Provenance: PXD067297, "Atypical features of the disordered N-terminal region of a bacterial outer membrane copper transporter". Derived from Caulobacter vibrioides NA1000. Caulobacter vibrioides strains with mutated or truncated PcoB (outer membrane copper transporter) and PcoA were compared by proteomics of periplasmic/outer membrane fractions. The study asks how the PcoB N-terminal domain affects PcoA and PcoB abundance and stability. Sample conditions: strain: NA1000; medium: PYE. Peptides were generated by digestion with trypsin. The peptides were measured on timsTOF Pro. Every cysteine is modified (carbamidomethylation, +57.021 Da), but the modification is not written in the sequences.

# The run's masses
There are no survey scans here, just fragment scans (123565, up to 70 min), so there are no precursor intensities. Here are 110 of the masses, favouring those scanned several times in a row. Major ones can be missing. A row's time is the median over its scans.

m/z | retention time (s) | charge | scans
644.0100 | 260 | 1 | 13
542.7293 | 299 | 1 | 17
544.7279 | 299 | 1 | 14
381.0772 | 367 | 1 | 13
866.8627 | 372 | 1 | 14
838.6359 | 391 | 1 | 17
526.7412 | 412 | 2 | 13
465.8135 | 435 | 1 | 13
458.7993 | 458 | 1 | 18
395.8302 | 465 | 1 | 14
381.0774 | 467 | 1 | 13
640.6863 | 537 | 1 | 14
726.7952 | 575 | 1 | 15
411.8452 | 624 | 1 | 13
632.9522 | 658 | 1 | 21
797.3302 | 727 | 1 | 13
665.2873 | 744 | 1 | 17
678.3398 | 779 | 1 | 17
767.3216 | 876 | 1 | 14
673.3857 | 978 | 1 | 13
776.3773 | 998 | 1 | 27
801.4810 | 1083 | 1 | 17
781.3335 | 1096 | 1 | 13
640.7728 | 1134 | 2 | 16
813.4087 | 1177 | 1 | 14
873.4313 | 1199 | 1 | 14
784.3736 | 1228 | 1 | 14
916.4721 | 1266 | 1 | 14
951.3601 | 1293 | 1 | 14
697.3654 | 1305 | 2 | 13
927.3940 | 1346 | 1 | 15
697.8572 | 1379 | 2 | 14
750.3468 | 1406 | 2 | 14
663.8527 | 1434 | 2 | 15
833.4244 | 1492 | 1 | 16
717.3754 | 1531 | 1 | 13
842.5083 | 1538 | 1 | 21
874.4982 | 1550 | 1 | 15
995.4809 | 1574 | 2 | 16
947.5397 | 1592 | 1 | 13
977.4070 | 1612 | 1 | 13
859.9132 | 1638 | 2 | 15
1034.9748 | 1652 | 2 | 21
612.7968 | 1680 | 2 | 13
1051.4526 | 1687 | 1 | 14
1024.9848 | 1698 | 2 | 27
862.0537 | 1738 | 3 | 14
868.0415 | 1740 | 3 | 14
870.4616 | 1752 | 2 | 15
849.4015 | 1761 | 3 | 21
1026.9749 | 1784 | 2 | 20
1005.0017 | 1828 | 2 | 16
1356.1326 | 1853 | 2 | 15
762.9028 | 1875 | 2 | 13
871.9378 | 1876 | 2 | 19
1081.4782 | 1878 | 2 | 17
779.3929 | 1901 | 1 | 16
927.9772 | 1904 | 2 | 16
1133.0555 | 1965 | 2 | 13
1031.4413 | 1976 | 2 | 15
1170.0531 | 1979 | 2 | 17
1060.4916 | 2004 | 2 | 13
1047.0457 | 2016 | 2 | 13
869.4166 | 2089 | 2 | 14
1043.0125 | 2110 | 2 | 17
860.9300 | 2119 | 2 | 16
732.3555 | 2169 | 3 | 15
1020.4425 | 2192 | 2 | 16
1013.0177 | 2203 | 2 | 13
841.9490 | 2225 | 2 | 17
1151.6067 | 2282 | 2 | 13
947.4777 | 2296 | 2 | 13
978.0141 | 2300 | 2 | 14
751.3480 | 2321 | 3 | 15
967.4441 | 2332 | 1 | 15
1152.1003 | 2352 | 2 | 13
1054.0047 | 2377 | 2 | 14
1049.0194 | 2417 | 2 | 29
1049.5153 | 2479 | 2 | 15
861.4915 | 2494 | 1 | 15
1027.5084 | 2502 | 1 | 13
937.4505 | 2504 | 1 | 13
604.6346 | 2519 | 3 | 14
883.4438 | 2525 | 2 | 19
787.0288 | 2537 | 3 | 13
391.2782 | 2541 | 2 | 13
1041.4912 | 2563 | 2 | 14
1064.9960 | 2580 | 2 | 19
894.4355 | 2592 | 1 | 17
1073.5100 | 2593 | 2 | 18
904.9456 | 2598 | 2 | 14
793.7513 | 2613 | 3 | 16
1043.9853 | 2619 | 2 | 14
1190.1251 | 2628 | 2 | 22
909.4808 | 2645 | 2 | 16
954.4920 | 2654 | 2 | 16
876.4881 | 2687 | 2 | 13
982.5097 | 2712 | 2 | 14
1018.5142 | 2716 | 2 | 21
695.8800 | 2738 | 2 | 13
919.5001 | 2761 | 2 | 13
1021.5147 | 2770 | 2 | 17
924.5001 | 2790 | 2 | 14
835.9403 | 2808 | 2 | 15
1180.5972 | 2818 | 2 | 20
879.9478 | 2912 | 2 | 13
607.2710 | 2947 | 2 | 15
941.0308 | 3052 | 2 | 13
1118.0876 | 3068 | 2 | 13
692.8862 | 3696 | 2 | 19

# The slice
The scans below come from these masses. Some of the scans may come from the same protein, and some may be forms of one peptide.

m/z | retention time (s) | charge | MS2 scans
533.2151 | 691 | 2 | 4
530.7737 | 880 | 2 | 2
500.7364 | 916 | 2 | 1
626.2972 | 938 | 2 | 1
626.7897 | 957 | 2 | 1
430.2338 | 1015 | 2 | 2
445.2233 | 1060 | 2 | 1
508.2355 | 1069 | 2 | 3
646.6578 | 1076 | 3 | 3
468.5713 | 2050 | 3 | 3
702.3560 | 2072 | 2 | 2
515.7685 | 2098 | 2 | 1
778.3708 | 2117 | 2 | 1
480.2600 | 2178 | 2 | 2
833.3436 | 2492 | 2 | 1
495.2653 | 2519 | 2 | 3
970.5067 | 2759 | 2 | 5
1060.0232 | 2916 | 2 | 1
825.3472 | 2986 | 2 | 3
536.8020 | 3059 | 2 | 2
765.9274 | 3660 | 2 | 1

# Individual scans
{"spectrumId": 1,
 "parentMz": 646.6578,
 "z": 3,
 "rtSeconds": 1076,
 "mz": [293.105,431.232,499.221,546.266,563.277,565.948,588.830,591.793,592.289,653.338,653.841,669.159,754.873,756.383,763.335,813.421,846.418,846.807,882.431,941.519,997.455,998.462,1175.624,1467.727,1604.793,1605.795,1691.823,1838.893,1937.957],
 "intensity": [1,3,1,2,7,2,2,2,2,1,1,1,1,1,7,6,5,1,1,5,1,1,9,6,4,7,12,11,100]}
Likeliest peptide: VFSHYEPHKGPIDQQR 99%
Source protein: Large ribosomal subunit assembly factor BipA (bipA, A0A0H3C6J8)
Peak assignments:
431.232,y3
499.221,b8 2+
546.266,y4
563.277,b9 2+
591.793,b10 2+
763.335,b6
813.421,y7
846.418,y14 2+
882.431,b15 2+
941.519,y8
997.455,b8
998.462,b8 isotope
1175.624,y10
1467.727,y12
1604.793,y13
1691.823,y14
1838.893,y15
1937.957,parent

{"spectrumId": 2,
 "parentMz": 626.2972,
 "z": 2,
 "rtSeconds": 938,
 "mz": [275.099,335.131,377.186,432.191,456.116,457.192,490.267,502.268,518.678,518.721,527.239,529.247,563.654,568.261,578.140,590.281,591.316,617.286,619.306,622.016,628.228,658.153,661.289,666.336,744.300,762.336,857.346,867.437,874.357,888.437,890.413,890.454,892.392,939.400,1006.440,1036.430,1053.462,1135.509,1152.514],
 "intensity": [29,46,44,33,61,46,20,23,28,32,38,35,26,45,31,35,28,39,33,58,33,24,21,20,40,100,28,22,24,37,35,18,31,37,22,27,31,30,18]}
Likeliest peptide: VVYQTGENGER 99%
Source protein: Large ribosomal subunit assembly factor BipA (bipA, A0A0H3C6J8)
Peak assignments:
490.267,b4
518.721,y9-NH3 2+
527.239,y9 2+
568.261,y10-NH3 2+
591.316,b5
617.286,parent-H2O 2+
661.289,y6
762.336,y7
890.413,y8
1036.430,y9-NH3
1053.462,y9
1135.509,y10-NH3
1152.514,y10

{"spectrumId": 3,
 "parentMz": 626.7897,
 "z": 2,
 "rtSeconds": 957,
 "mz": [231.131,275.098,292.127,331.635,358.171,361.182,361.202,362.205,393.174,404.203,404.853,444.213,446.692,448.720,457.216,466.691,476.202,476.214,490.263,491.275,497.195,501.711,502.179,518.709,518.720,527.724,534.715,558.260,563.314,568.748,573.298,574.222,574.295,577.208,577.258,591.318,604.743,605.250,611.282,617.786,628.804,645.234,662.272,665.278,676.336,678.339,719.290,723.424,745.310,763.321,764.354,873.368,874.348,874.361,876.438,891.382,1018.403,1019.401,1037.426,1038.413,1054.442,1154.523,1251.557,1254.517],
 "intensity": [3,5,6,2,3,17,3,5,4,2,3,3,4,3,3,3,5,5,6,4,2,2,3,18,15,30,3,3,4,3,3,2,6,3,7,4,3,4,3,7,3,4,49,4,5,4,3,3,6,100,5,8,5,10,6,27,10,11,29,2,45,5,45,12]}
Against scan 2, this peptide measures about 0.99 Da heavier. Recurring here: scan 2's b4 and b5. Moved by the same mass, divided by the ion's charge: scan 2's y6 to 662.272, y7 to 763.321, y8 to 891.382, y9 to 1054.442, y9 2+ to 527.724.
Likeliest peptide: VVYQTGEN[Deamidated]GER 99%
Source protein: Large ribosomal subunit assembly factor BipA (bipA, A0A0H3C6J8)
Peak assignments:
292.127,internal-YQ
331.635,y6 2+
361.182,y3
362.205,b3
393.174,internal-YQT
476.214,y4
490.263,b4
518.720,y9-H2O 2+
527.724,y9 2+
563.314,a5
568.748,y10-NH3 2+
573.298,b5-H2O
577.258,y10 2+
591.318,b5
605.250,y5
617.786,parent-H2O 2+
662.272,y6
745.310,y7-H2O
763.321,y7
873.368,y8-H2O
874.348,y8-NH3
891.382,y8
1037.426,y9-NH3
1054.442,y9

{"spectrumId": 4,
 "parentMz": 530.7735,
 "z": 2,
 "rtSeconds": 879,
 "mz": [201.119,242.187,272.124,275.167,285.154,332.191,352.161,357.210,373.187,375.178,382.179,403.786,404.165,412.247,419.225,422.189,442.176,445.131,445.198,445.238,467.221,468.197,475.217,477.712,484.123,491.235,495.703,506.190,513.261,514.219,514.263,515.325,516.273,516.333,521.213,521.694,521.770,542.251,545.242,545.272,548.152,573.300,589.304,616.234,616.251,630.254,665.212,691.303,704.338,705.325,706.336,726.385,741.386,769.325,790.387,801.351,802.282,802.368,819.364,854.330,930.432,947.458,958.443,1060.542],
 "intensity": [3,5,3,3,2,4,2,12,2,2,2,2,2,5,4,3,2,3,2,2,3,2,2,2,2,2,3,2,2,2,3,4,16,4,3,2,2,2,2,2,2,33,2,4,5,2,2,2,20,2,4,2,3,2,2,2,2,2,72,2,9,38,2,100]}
Likeliest peptide: LKDMGPSGAGK 99%
Source protein: Large ribosomal subunit assembly factor BipA (bipA, A0A0H3C6J8)
Peak assignments:
242.187,b2
275.167,y3
332.191,y4
357.210,b3
419.225,y5
516.273,y6
521.770,parent-H2O 2+
545.272,b5
573.300,y7
704.338,y8
801.351,y9-H2O
819.364,y9
930.432,y10-NH3
947.458,y10
1060.542,parent

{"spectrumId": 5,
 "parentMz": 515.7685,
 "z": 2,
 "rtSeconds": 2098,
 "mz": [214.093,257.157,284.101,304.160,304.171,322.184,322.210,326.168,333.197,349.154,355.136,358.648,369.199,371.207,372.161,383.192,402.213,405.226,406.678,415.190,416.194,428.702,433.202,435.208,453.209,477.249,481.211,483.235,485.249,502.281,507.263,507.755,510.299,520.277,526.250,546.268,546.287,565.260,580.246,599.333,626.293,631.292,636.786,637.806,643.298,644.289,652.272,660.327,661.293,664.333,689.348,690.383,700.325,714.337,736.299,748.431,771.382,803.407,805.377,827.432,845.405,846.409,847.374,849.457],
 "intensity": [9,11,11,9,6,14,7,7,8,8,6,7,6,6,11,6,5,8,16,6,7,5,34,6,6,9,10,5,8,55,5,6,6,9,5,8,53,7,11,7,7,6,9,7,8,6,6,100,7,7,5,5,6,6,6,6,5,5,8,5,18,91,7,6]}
Likeliest peptide: ALWNLEER 99%
Source protein: Large ribosomal subunit assembly factor BipA (bipA, A0A0H3C6J8)
Peak assignments:
304.160,y2
371.207,b3
415.190,y3-H2O
433.202,y3
485.249,b4
546.287,y4
643.298,y5-NH3
660.327,y5
846.409,y6

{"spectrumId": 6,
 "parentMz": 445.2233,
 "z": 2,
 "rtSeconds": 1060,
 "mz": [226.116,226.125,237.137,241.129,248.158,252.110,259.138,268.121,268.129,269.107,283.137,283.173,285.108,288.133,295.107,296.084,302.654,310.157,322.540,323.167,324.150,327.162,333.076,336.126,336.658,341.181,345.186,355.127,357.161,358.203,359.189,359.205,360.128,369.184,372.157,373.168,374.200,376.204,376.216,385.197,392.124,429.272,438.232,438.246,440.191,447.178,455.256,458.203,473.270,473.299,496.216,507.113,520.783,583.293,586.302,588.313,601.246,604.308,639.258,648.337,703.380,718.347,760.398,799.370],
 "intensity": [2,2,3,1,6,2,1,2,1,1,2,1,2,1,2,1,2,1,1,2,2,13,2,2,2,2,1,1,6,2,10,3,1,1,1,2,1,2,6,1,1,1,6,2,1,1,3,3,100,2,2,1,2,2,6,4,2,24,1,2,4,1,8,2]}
Likeliest peptide: EGVMPQTK 99%
Source protein: Large ribosomal subunit assembly factor BipA (bipA, A0A0H3C6J8)
Peak assignments:
226.116,internal-PQ
237.137,y4 2+
248.158,y2
268.129,b3-H2O
302.654,y5 2+
327.162,internal-PQT
358.203,y3-H2O
359.189,y3-NH3
376.216,y3
455.256,y4-H2O
458.203,internal-MPQT
473.270,y4
496.216,b5-H2O
586.302,y5-H2O
604.308,y5
703.380,y6
760.398,y7

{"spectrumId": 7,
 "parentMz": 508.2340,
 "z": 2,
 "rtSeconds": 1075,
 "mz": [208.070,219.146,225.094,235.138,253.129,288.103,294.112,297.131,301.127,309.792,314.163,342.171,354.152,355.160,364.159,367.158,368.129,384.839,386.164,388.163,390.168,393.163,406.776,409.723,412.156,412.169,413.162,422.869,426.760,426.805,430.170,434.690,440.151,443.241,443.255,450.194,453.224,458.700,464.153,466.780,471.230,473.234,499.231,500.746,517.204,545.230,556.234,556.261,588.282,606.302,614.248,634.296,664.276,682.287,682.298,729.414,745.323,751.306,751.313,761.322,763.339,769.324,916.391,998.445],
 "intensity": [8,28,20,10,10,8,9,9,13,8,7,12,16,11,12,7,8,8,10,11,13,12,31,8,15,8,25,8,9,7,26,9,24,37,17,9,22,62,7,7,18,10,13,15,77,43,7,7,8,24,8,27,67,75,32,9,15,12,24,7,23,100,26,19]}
Relative to scan 1, this peptide measures about 922.50 Da lighter. Shared peaks include that scan's b6. Shifted by that mass: that scan's y10 to 253.129 (y2 here), y12 to 545.230 (y4 here), y13 to 682.298 (y5 here), y14 to 769.324 (y6 here), y15 to 916.391 (y7 here).
Likeliest peptide: VFSHYEPH 99%
Source protein: Large ribosomal subunit assembly factor BipA (bipA, A0A0H3C6J8)
Peak assignments:
219.146,a2
253.129,y2
301.127,internal-HY
364.159,y3-H2O
388.163,internal-SHY
430.170,internal-HYE
443.241,a4
453.224,b4-H2O
458.700,y7 2+
471.230,b4
499.231,parent-H2O 2+
517.204,internal-SHYE
545.230,y4
606.302,a5
634.296,b5
664.276,y5-H2O
682.298,y5
745.323,b6-H2O
751.313,y6-H2O
763.339,b6
769.324,y6
916.391,y7

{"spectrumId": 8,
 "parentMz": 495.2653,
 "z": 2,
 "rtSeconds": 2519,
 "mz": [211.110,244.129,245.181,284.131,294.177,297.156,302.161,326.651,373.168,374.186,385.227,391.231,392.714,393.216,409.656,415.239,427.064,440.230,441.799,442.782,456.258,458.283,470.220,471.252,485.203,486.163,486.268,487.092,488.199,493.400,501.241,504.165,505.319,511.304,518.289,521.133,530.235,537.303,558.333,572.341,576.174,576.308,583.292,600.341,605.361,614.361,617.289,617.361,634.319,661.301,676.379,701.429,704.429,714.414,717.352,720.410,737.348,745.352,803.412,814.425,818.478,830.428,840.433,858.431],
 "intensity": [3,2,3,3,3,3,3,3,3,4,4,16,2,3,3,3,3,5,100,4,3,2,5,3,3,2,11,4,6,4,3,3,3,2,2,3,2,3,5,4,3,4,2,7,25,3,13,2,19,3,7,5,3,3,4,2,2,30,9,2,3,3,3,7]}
Likeliest peptide: KDEPFQIL 98%
Source protein: Large ribosomal subunit assembly factor BipA (bipA, A0A0H3C6J8)
Peak assignments:
244.129,b2
245.181,y2
373.168,b3
470.220,b4
486.268,parent-H2O 2+
600.341,y5-NH3
617.289,b5
617.361,y5
717.352,a6
745.352,b6
840.433,b7-H2O
858.431,b7

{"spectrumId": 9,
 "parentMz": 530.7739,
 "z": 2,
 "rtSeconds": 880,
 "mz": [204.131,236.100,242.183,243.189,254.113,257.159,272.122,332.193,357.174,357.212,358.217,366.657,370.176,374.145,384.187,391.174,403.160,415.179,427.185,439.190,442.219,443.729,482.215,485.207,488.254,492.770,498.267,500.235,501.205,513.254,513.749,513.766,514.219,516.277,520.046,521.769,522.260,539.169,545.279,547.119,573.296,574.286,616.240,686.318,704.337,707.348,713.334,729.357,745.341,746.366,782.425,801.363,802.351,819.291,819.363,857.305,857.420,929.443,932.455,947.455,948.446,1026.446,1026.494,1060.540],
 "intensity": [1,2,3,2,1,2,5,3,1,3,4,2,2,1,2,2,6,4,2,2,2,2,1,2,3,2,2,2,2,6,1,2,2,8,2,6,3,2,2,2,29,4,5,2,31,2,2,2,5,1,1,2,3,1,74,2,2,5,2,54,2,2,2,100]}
Same precursor as scan 4 and at about the same time. The peaks in common include that scan's b3, b5, y4, y6, y7, y8, y9 and y10.
Likeliest peptide: LKDMGPSGAGK 99%
Source protein: Large ribosomal subunit assembly factor BipA (bipA, A0A0H3C6J8)
Peak assignments:
204.131,y2
242.183,b2
257.159,y3-H2O
332.193,y4
357.212,b3
488.254,b4
498.267,y6-H2O
516.277,y6
521.769,parent-H2O 2+
522.260,parent-NH3 2+
545.279,b5
573.296,y7
686.318,y8-H2O
704.337,y8
729.357,b7
801.363,y9-H2O
802.351,y9-NH3
819.363,y9
857.420,b9
929.443,y10-H2O
947.455,y10
1060.540,parent

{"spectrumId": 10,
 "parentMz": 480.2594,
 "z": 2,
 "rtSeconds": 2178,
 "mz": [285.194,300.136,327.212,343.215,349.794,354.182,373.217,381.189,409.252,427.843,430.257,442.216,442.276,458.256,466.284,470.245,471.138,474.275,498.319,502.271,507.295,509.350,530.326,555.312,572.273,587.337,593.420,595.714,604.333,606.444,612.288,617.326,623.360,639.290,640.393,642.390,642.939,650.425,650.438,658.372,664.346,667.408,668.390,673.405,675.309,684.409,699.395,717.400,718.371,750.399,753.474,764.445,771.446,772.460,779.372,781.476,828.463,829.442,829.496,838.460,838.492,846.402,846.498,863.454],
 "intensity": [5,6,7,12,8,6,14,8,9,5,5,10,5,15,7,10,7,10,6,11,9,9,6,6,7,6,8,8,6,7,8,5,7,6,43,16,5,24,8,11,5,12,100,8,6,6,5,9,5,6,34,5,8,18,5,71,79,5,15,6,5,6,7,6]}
Likeliest peptide: MGLRPILC 99%
Source protein: Large ribosomal subunit assembly factor BipA (bipA, A0A0H3C6J8)
Peak assignments:
327.212,internal-GLR
430.257,a4
458.256,b4
502.271,y4
555.312,b5
640.393,a6
658.372,y5
668.390,b6
764.445,b7-NH3
771.446,y6
781.476,b7
828.463,y7

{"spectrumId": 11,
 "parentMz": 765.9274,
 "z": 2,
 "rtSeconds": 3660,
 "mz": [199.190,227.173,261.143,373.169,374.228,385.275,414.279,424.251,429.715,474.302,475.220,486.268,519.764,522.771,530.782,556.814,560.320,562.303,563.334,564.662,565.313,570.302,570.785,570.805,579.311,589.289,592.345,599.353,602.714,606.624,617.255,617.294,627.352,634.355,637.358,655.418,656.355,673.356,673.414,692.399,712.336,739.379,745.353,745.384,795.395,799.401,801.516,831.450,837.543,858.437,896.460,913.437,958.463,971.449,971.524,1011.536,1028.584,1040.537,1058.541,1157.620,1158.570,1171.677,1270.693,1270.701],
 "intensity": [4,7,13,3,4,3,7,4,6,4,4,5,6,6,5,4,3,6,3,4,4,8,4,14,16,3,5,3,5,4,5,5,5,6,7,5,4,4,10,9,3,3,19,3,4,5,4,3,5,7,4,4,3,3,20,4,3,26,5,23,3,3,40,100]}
Relative to scan 8, the neutral mass is about 541.32 Da heavier. Recurring here: scan 8's b3, b5, b6 and b7.
Likeliest peptide: KDEPFQILSVLIE 99%
Source protein: Large ribosomal subunit assembly factor BipA (bipA, A0A0H3C6J8)
Peak assignments:
227.173,internal-IL
261.143,y2
373.169,b3
374.228,y3
429.715,b7 2+
486.268,b8 2+
560.320,y5
570.302,b10-H2O 2+
570.805,b10-NH3 2+
579.311,b10 2+
599.353,internal-PFQIL
617.294,b5
627.352,b11-NH3 2+
673.414,y6
692.399,b12 2+
745.353,b6
858.437,b7
971.524,b8
1040.537,b9-H2O
1058.541,b9
1157.620,b10
1270.693,y11-NH3
1270.701,b11

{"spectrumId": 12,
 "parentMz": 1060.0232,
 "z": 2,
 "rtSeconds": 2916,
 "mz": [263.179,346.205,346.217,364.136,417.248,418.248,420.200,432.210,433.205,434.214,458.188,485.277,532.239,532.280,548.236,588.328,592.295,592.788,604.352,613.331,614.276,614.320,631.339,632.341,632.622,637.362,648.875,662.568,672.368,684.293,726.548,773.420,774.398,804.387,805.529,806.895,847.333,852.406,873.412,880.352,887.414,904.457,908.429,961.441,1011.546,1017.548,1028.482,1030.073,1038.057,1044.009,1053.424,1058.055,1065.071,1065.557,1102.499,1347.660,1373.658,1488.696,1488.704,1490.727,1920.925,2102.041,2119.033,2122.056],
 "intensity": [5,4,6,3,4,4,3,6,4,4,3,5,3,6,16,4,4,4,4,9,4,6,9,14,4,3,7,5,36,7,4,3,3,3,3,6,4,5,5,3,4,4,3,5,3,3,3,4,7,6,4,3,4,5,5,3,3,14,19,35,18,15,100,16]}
Likeliest peptide: VVFADVDPDSGLMTPDTLAR 99%
Source protein: WecE-family cell wall biogenesis enzyme (CCNA_00234, A0A0H3C5G4)
Peak assignments:
346.217,b3
417.248,b4
433.205,internal-VFAD
532.280,b5
613.331,b6-H2O
631.339,b6
672.368,y6
773.420,y7
887.414,y17 2+
904.457,y8
1017.548,y9
1102.499,b11
1373.658,y13
1488.696,y14
1920.925,y18
2119.033,parent

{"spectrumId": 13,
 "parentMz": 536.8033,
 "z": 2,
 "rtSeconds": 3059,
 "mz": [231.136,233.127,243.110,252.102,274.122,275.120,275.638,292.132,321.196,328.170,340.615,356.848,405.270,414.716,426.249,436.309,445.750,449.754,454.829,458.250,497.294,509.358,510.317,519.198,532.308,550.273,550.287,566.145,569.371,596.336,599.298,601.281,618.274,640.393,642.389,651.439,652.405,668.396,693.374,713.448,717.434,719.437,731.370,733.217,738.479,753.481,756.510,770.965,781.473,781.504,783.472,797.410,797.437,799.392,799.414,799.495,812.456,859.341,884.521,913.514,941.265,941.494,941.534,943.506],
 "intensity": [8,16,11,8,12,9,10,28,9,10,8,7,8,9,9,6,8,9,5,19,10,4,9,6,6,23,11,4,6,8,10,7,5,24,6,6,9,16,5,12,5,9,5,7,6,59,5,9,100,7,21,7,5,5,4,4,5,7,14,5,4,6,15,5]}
Relative to scan 10, the neutral mass is about 113.09 Da heavier. Shared peaks include scan 10's b4, b6 and b7. Shifted by that mass: that scan's y6 to 884.521 (y7 here).
Likeliest peptide: MGLRPILCI 98%
Source protein: Large ribosomal subunit assembly factor BipA (bipA, A0A0H3C6J8)
Peak assignments:
274.122,y2-H2O
292.132,y2
458.250,b4
640.393,a6
668.396,b6
781.473,b7
884.521,y7
941.494,b8

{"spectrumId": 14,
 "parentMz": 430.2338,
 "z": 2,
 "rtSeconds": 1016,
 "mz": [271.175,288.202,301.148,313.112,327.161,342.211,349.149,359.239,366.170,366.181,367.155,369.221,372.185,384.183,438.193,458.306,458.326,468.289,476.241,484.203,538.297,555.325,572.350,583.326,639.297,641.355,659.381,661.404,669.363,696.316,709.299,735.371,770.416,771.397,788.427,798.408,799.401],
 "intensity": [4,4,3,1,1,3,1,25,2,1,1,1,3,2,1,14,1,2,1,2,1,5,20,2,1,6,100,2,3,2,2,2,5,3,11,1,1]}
Likeliest peptide: AESNVAIR 99%
Source protein: Large ribosomal subunit assembly factor BipA (bipA, A0A0H3C6J8)
Peak assignments:
271.175,y2-NH3
288.202,y2
301.148,internal-SNV
342.211,y3-NH3
359.239,y3
372.185,internal-SNVA
458.306,y4
484.203,b5-NH3
555.325,y5-NH3
572.350,y5
659.381,y6
770.416,y7-H2O
771.397,y7-NH3
788.427,y7

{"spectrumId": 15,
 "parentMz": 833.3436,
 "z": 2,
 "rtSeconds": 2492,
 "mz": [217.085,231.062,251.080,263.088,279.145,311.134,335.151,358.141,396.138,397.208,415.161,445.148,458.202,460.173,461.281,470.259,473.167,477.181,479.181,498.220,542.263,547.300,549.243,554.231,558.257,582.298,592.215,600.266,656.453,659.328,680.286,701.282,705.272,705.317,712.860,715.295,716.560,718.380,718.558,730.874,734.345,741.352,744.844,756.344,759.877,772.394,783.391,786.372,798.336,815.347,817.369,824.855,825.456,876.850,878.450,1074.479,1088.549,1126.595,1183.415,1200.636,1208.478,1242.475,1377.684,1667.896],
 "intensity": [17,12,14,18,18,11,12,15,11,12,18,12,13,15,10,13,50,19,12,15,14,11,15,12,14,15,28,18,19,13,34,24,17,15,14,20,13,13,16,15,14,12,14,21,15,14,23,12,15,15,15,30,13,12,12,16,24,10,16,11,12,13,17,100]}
Likeliest peptide: LEPMEDVM[Oxidation]IDVDDE 70%
Source protein: Large ribosomal subunit assembly factor BipA (bipA, A0A0H3C6J8), if the peptide is right
Peak assignments:
263.088,y2
477.181,y4
592.215,y5
600.266,b5
715.295,b6
1074.479,b9

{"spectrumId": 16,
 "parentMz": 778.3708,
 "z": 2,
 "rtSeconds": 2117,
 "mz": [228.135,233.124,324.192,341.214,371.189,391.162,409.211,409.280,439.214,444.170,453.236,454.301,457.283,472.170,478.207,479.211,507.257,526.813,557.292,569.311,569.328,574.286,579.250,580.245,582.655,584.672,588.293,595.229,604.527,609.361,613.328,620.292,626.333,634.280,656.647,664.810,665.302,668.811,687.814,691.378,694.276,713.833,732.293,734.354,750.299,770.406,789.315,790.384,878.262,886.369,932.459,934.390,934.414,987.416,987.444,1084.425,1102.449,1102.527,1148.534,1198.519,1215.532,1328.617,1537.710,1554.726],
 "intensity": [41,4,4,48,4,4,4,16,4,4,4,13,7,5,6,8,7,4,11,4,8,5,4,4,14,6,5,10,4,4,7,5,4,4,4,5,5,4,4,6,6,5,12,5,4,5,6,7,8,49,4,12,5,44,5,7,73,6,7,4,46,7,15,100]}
Likeliest peptide: INIIDTPGHADFGGE 99%
Source protein: Large ribosomal subunit assembly factor BipA (bipA, A0A0H3C6J8)
Peak assignments:
228.135,b2
324.192,b3-NH3
341.214,b3
391.162,y4-H2O
454.301,b4
478.207,internal-PGHAD
569.328,b5
574.286,b11 2+
595.229,y6
664.810,y13 2+
732.293,y7
789.315,y8
886.369,y9
987.416,y10
1084.425,y11-H2O
1102.449,y11
1215.532,y12
1328.617,y13

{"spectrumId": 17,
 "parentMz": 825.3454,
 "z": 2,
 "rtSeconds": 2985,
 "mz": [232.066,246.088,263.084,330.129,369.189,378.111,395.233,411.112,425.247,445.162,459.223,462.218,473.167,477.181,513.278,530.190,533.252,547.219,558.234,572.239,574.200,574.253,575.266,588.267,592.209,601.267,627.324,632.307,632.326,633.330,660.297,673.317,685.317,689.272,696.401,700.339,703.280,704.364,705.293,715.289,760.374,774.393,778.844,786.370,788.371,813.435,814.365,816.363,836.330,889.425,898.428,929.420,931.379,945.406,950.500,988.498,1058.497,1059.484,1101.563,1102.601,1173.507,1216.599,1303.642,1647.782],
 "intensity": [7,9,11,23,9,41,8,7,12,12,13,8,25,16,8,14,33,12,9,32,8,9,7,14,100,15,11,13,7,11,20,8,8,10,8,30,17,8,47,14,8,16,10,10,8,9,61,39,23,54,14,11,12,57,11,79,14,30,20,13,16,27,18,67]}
Likeliest peptide: LEPMEDVMIDVDDE 99%
Source protein: Large ribosomal subunit assembly factor BipA (bipA, A0A0H3C6J8)
Peak assignments:
263.084,y2
330.129,internal-DVD
378.111,y3
459.223,internal-DVMI
473.167,internal-PMED
477.181,y4
572.239,internal-PMEDV
574.200,y5-H2O
592.209,y5
703.280,internal-PMEDVM
705.293,y6
715.289,b6
786.370,a7
814.365,b7
836.330,y7
945.406,b8
1058.497,b9
1173.507,b10

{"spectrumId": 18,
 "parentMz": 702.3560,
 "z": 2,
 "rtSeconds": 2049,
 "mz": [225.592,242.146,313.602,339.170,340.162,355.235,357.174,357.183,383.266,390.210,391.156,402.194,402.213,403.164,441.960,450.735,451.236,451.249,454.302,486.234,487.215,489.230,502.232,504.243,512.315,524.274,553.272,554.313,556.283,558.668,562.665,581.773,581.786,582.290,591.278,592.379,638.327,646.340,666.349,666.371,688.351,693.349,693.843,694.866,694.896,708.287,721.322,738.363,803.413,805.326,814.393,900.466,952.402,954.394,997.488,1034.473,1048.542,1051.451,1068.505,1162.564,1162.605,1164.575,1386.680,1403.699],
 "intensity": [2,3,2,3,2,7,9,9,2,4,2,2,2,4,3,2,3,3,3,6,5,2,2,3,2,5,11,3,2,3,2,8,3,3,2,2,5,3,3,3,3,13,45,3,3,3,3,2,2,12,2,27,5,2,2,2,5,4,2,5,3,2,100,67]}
Likeliest peptide: QLDFPHIYASGR 99%
Source protein: Large ribosomal subunit assembly factor BipA (bipA, A0A0H3C6J8)
Peak assignments:
242.146,b2
339.170,b3-H2O
357.174,b3
390.210,y4
402.213,y7 2+
450.735,y8 2+
486.234,b4-H2O
487.215,b4-NH3
504.243,b4
524.274,y9 2+
553.272,y5
581.786,y10 2+
582.290,y10 2+ isotope
638.327,y11 2+
666.349,y6
693.349,parent-H2O 2+
693.843,parent-NH3 2+
721.322,b6-NH3
738.363,b6
803.413,y7
900.466,y8
997.488,b8-NH3
1068.505,b9-NH3
1162.564,y10
1403.699,parent

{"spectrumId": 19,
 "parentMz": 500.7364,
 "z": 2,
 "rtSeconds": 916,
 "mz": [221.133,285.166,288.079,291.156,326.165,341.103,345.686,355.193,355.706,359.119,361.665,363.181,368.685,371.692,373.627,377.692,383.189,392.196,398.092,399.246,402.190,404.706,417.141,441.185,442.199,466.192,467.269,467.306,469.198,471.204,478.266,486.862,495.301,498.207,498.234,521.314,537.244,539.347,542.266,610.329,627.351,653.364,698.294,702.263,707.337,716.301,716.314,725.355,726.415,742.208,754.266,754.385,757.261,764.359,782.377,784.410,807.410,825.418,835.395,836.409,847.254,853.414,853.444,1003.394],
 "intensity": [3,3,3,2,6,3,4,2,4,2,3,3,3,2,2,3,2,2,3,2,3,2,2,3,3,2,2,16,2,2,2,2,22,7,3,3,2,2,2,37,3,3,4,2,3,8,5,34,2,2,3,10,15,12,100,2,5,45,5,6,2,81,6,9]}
Likeliest peptide: RQPIDDGAE 99%
Source protein: Large ribosomal subunit assembly factor BipA (bipA, A0A0H3C6J8)
Peak assignments:
285.166,b2
359.119,internal-DDGA
363.181,b6 2+
467.306,a4
495.301,b4
610.329,b5
698.294,y7-H2O
716.314,y7
725.355,b6
754.385,a7
764.359,b7-H2O
782.377,b7
825.418,a8
835.395,b8-H2O
853.414,b8

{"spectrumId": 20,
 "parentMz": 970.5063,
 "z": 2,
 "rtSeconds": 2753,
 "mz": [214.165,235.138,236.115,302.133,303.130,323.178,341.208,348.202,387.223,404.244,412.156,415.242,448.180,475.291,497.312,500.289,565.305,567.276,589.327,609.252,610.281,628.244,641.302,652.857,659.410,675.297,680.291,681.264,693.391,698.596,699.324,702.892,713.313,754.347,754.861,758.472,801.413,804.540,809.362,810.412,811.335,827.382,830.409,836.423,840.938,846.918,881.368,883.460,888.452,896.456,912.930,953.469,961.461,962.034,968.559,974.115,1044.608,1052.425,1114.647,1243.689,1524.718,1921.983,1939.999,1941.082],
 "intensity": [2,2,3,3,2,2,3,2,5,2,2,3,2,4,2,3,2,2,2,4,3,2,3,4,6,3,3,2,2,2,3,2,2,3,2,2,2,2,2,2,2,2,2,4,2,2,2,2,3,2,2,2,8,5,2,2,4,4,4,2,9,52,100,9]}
Likeliest peptide: QPIDDGAEAGDIVAIAGLSK 90%
Source protein: Large ribosomal subunit assembly factor BipA (bipA, A0A0H3C6J8)
Peak assignments:
387.223,y4-NH3
404.244,y4
475.291,y5
609.252,b6-NH3
659.410,y7
680.291,b7-NH3
758.472,y8
801.413,y17 2+
968.559,y10-H2O
1052.425,b11-NH3
1114.647,y12
1243.689,y13
1939.999,parent

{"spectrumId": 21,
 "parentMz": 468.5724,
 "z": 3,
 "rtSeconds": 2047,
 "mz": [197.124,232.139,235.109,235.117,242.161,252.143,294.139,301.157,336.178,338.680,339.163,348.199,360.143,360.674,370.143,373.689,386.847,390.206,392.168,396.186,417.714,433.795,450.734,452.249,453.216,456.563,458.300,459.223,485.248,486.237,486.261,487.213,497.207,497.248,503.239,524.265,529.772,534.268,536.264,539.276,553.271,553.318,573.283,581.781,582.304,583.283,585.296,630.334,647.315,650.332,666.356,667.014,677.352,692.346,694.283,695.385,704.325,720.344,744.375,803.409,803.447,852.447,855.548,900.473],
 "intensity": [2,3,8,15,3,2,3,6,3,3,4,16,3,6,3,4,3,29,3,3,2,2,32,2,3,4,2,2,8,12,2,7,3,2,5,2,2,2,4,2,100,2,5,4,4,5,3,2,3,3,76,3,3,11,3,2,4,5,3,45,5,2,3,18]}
The same neutral mass as scan 18, at another charge and at about the same time. Shared peaks include that scan's y4, y5, y6, y7, y8 2+, y9 2+ and y10 2+.
Likeliest peptide: QLDFPHIYASGR 99%
Source protein: Large ribosomal subunit assembly factor BipA (bipA, A0A0H3C6J8)
Peak assignments:
232.139,y2
235.117,internal-PH
301.157,y3-H2O
339.163,b3-H2O
348.199,internal-PHI
360.674,b6-H2O 2+
390.206,y4
450.734,y8 2+
485.248,internal-HIYA
487.213,b4-NH3
497.207,internal-DFPH
524.265,y9 2+
534.268,b9-H2O 2+
553.271,y5
581.781,y10 2+
583.283,b5-H2O
666.356,y6
720.344,b6-H2O
803.409,y7

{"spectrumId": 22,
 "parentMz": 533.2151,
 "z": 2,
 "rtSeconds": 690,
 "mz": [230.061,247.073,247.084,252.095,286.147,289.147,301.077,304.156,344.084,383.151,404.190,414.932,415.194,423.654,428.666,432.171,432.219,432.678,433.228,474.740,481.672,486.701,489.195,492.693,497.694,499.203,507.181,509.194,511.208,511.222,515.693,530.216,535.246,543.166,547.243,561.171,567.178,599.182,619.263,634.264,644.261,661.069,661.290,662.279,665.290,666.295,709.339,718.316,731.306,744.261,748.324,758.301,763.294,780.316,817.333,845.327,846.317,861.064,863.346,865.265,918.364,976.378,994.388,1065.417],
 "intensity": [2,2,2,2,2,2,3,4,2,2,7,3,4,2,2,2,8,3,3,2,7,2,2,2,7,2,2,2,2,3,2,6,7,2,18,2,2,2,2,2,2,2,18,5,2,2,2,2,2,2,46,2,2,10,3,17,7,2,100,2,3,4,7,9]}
Likeliest peptide: AMDSNDQER 99%
Source protein: Large ribosomal subunit assembly factor BipA (bipA, A0A0H3C6J8)
Peak assignments:
247.073,internal-MD
286.147,y2-H2O
304.156,y2
415.194,y3-NH3
432.171,y7 2+
432.219,y3
489.195,y8-NH3 2+
497.694,y8 2+
530.216,y4-NH3
547.243,y4
644.261,y5-NH3
661.290,y5
731.306,y6-NH3
744.261,b7-H2O
748.324,y6
845.327,y7-H2O
846.317,y7-NH3
863.346,y7
976.378,y8-H2O
994.388,y8
1065.417,parent

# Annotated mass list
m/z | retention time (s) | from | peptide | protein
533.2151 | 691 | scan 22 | AMDSNDQER | bipA
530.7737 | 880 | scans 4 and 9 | LKDMGPSGAGK | bipA
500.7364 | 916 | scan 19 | RQPIDDGAE | bipA
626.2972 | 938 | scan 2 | VVYQTGENGER | bipA
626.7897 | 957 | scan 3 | VVYQTGEN[Deamidated]GER | bipA
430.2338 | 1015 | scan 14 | AESNVAIR | bipA
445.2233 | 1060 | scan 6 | EGVMPQTK | bipA
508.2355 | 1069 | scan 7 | VFSHYEPH | bipA
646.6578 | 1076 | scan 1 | VFSHYEPHKGPIDQQR | bipA
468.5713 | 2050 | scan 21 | QLDFPHIYASGR | bipA
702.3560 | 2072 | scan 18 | QLDFPHIYASGR | bipA
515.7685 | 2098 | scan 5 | ALWNLEER | bipA
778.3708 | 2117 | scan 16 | INIIDTPGHADFGGE | bipA
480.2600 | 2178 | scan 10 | MGLRPILC | bipA
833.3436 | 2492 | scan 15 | LEPMEDVM[Oxidation]IDVDDE (uncertain) | bipA, if the peptide is right
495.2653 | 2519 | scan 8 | KDEPFQIL | bipA
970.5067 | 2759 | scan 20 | QPIDDGAEAGDIVAIAGLSK | bipA
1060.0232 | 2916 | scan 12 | VVFADVDPDSGLMTPDTLAR | WecE-family cell wall biogenesis enzyme (A0A0H3C5G4)
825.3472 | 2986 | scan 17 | LEPMEDVMIDVDDE | bipA
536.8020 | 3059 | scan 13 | MGLRPILCI | bipA
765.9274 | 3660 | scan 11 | KDEPFQILSVLIE | bipA

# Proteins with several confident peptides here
- Scans 1, 2, 3, 4, 5, 6, 7, 8, 9, 10, 11, 13, 14, 16, 17, 18, 19, 20, 21 and 22: 17 peptides of Large ribosomal subunit assembly factor BipA (bipA, A0A0H3C6J8). These scans cover residues 40-48, 72-86, 105-112, 121-129, 159-170, 205-217, 267-287, 345-352, 393-417, 433-443, 475-490 and 506-513 of its 610 residues. Scan 15 may belong here too.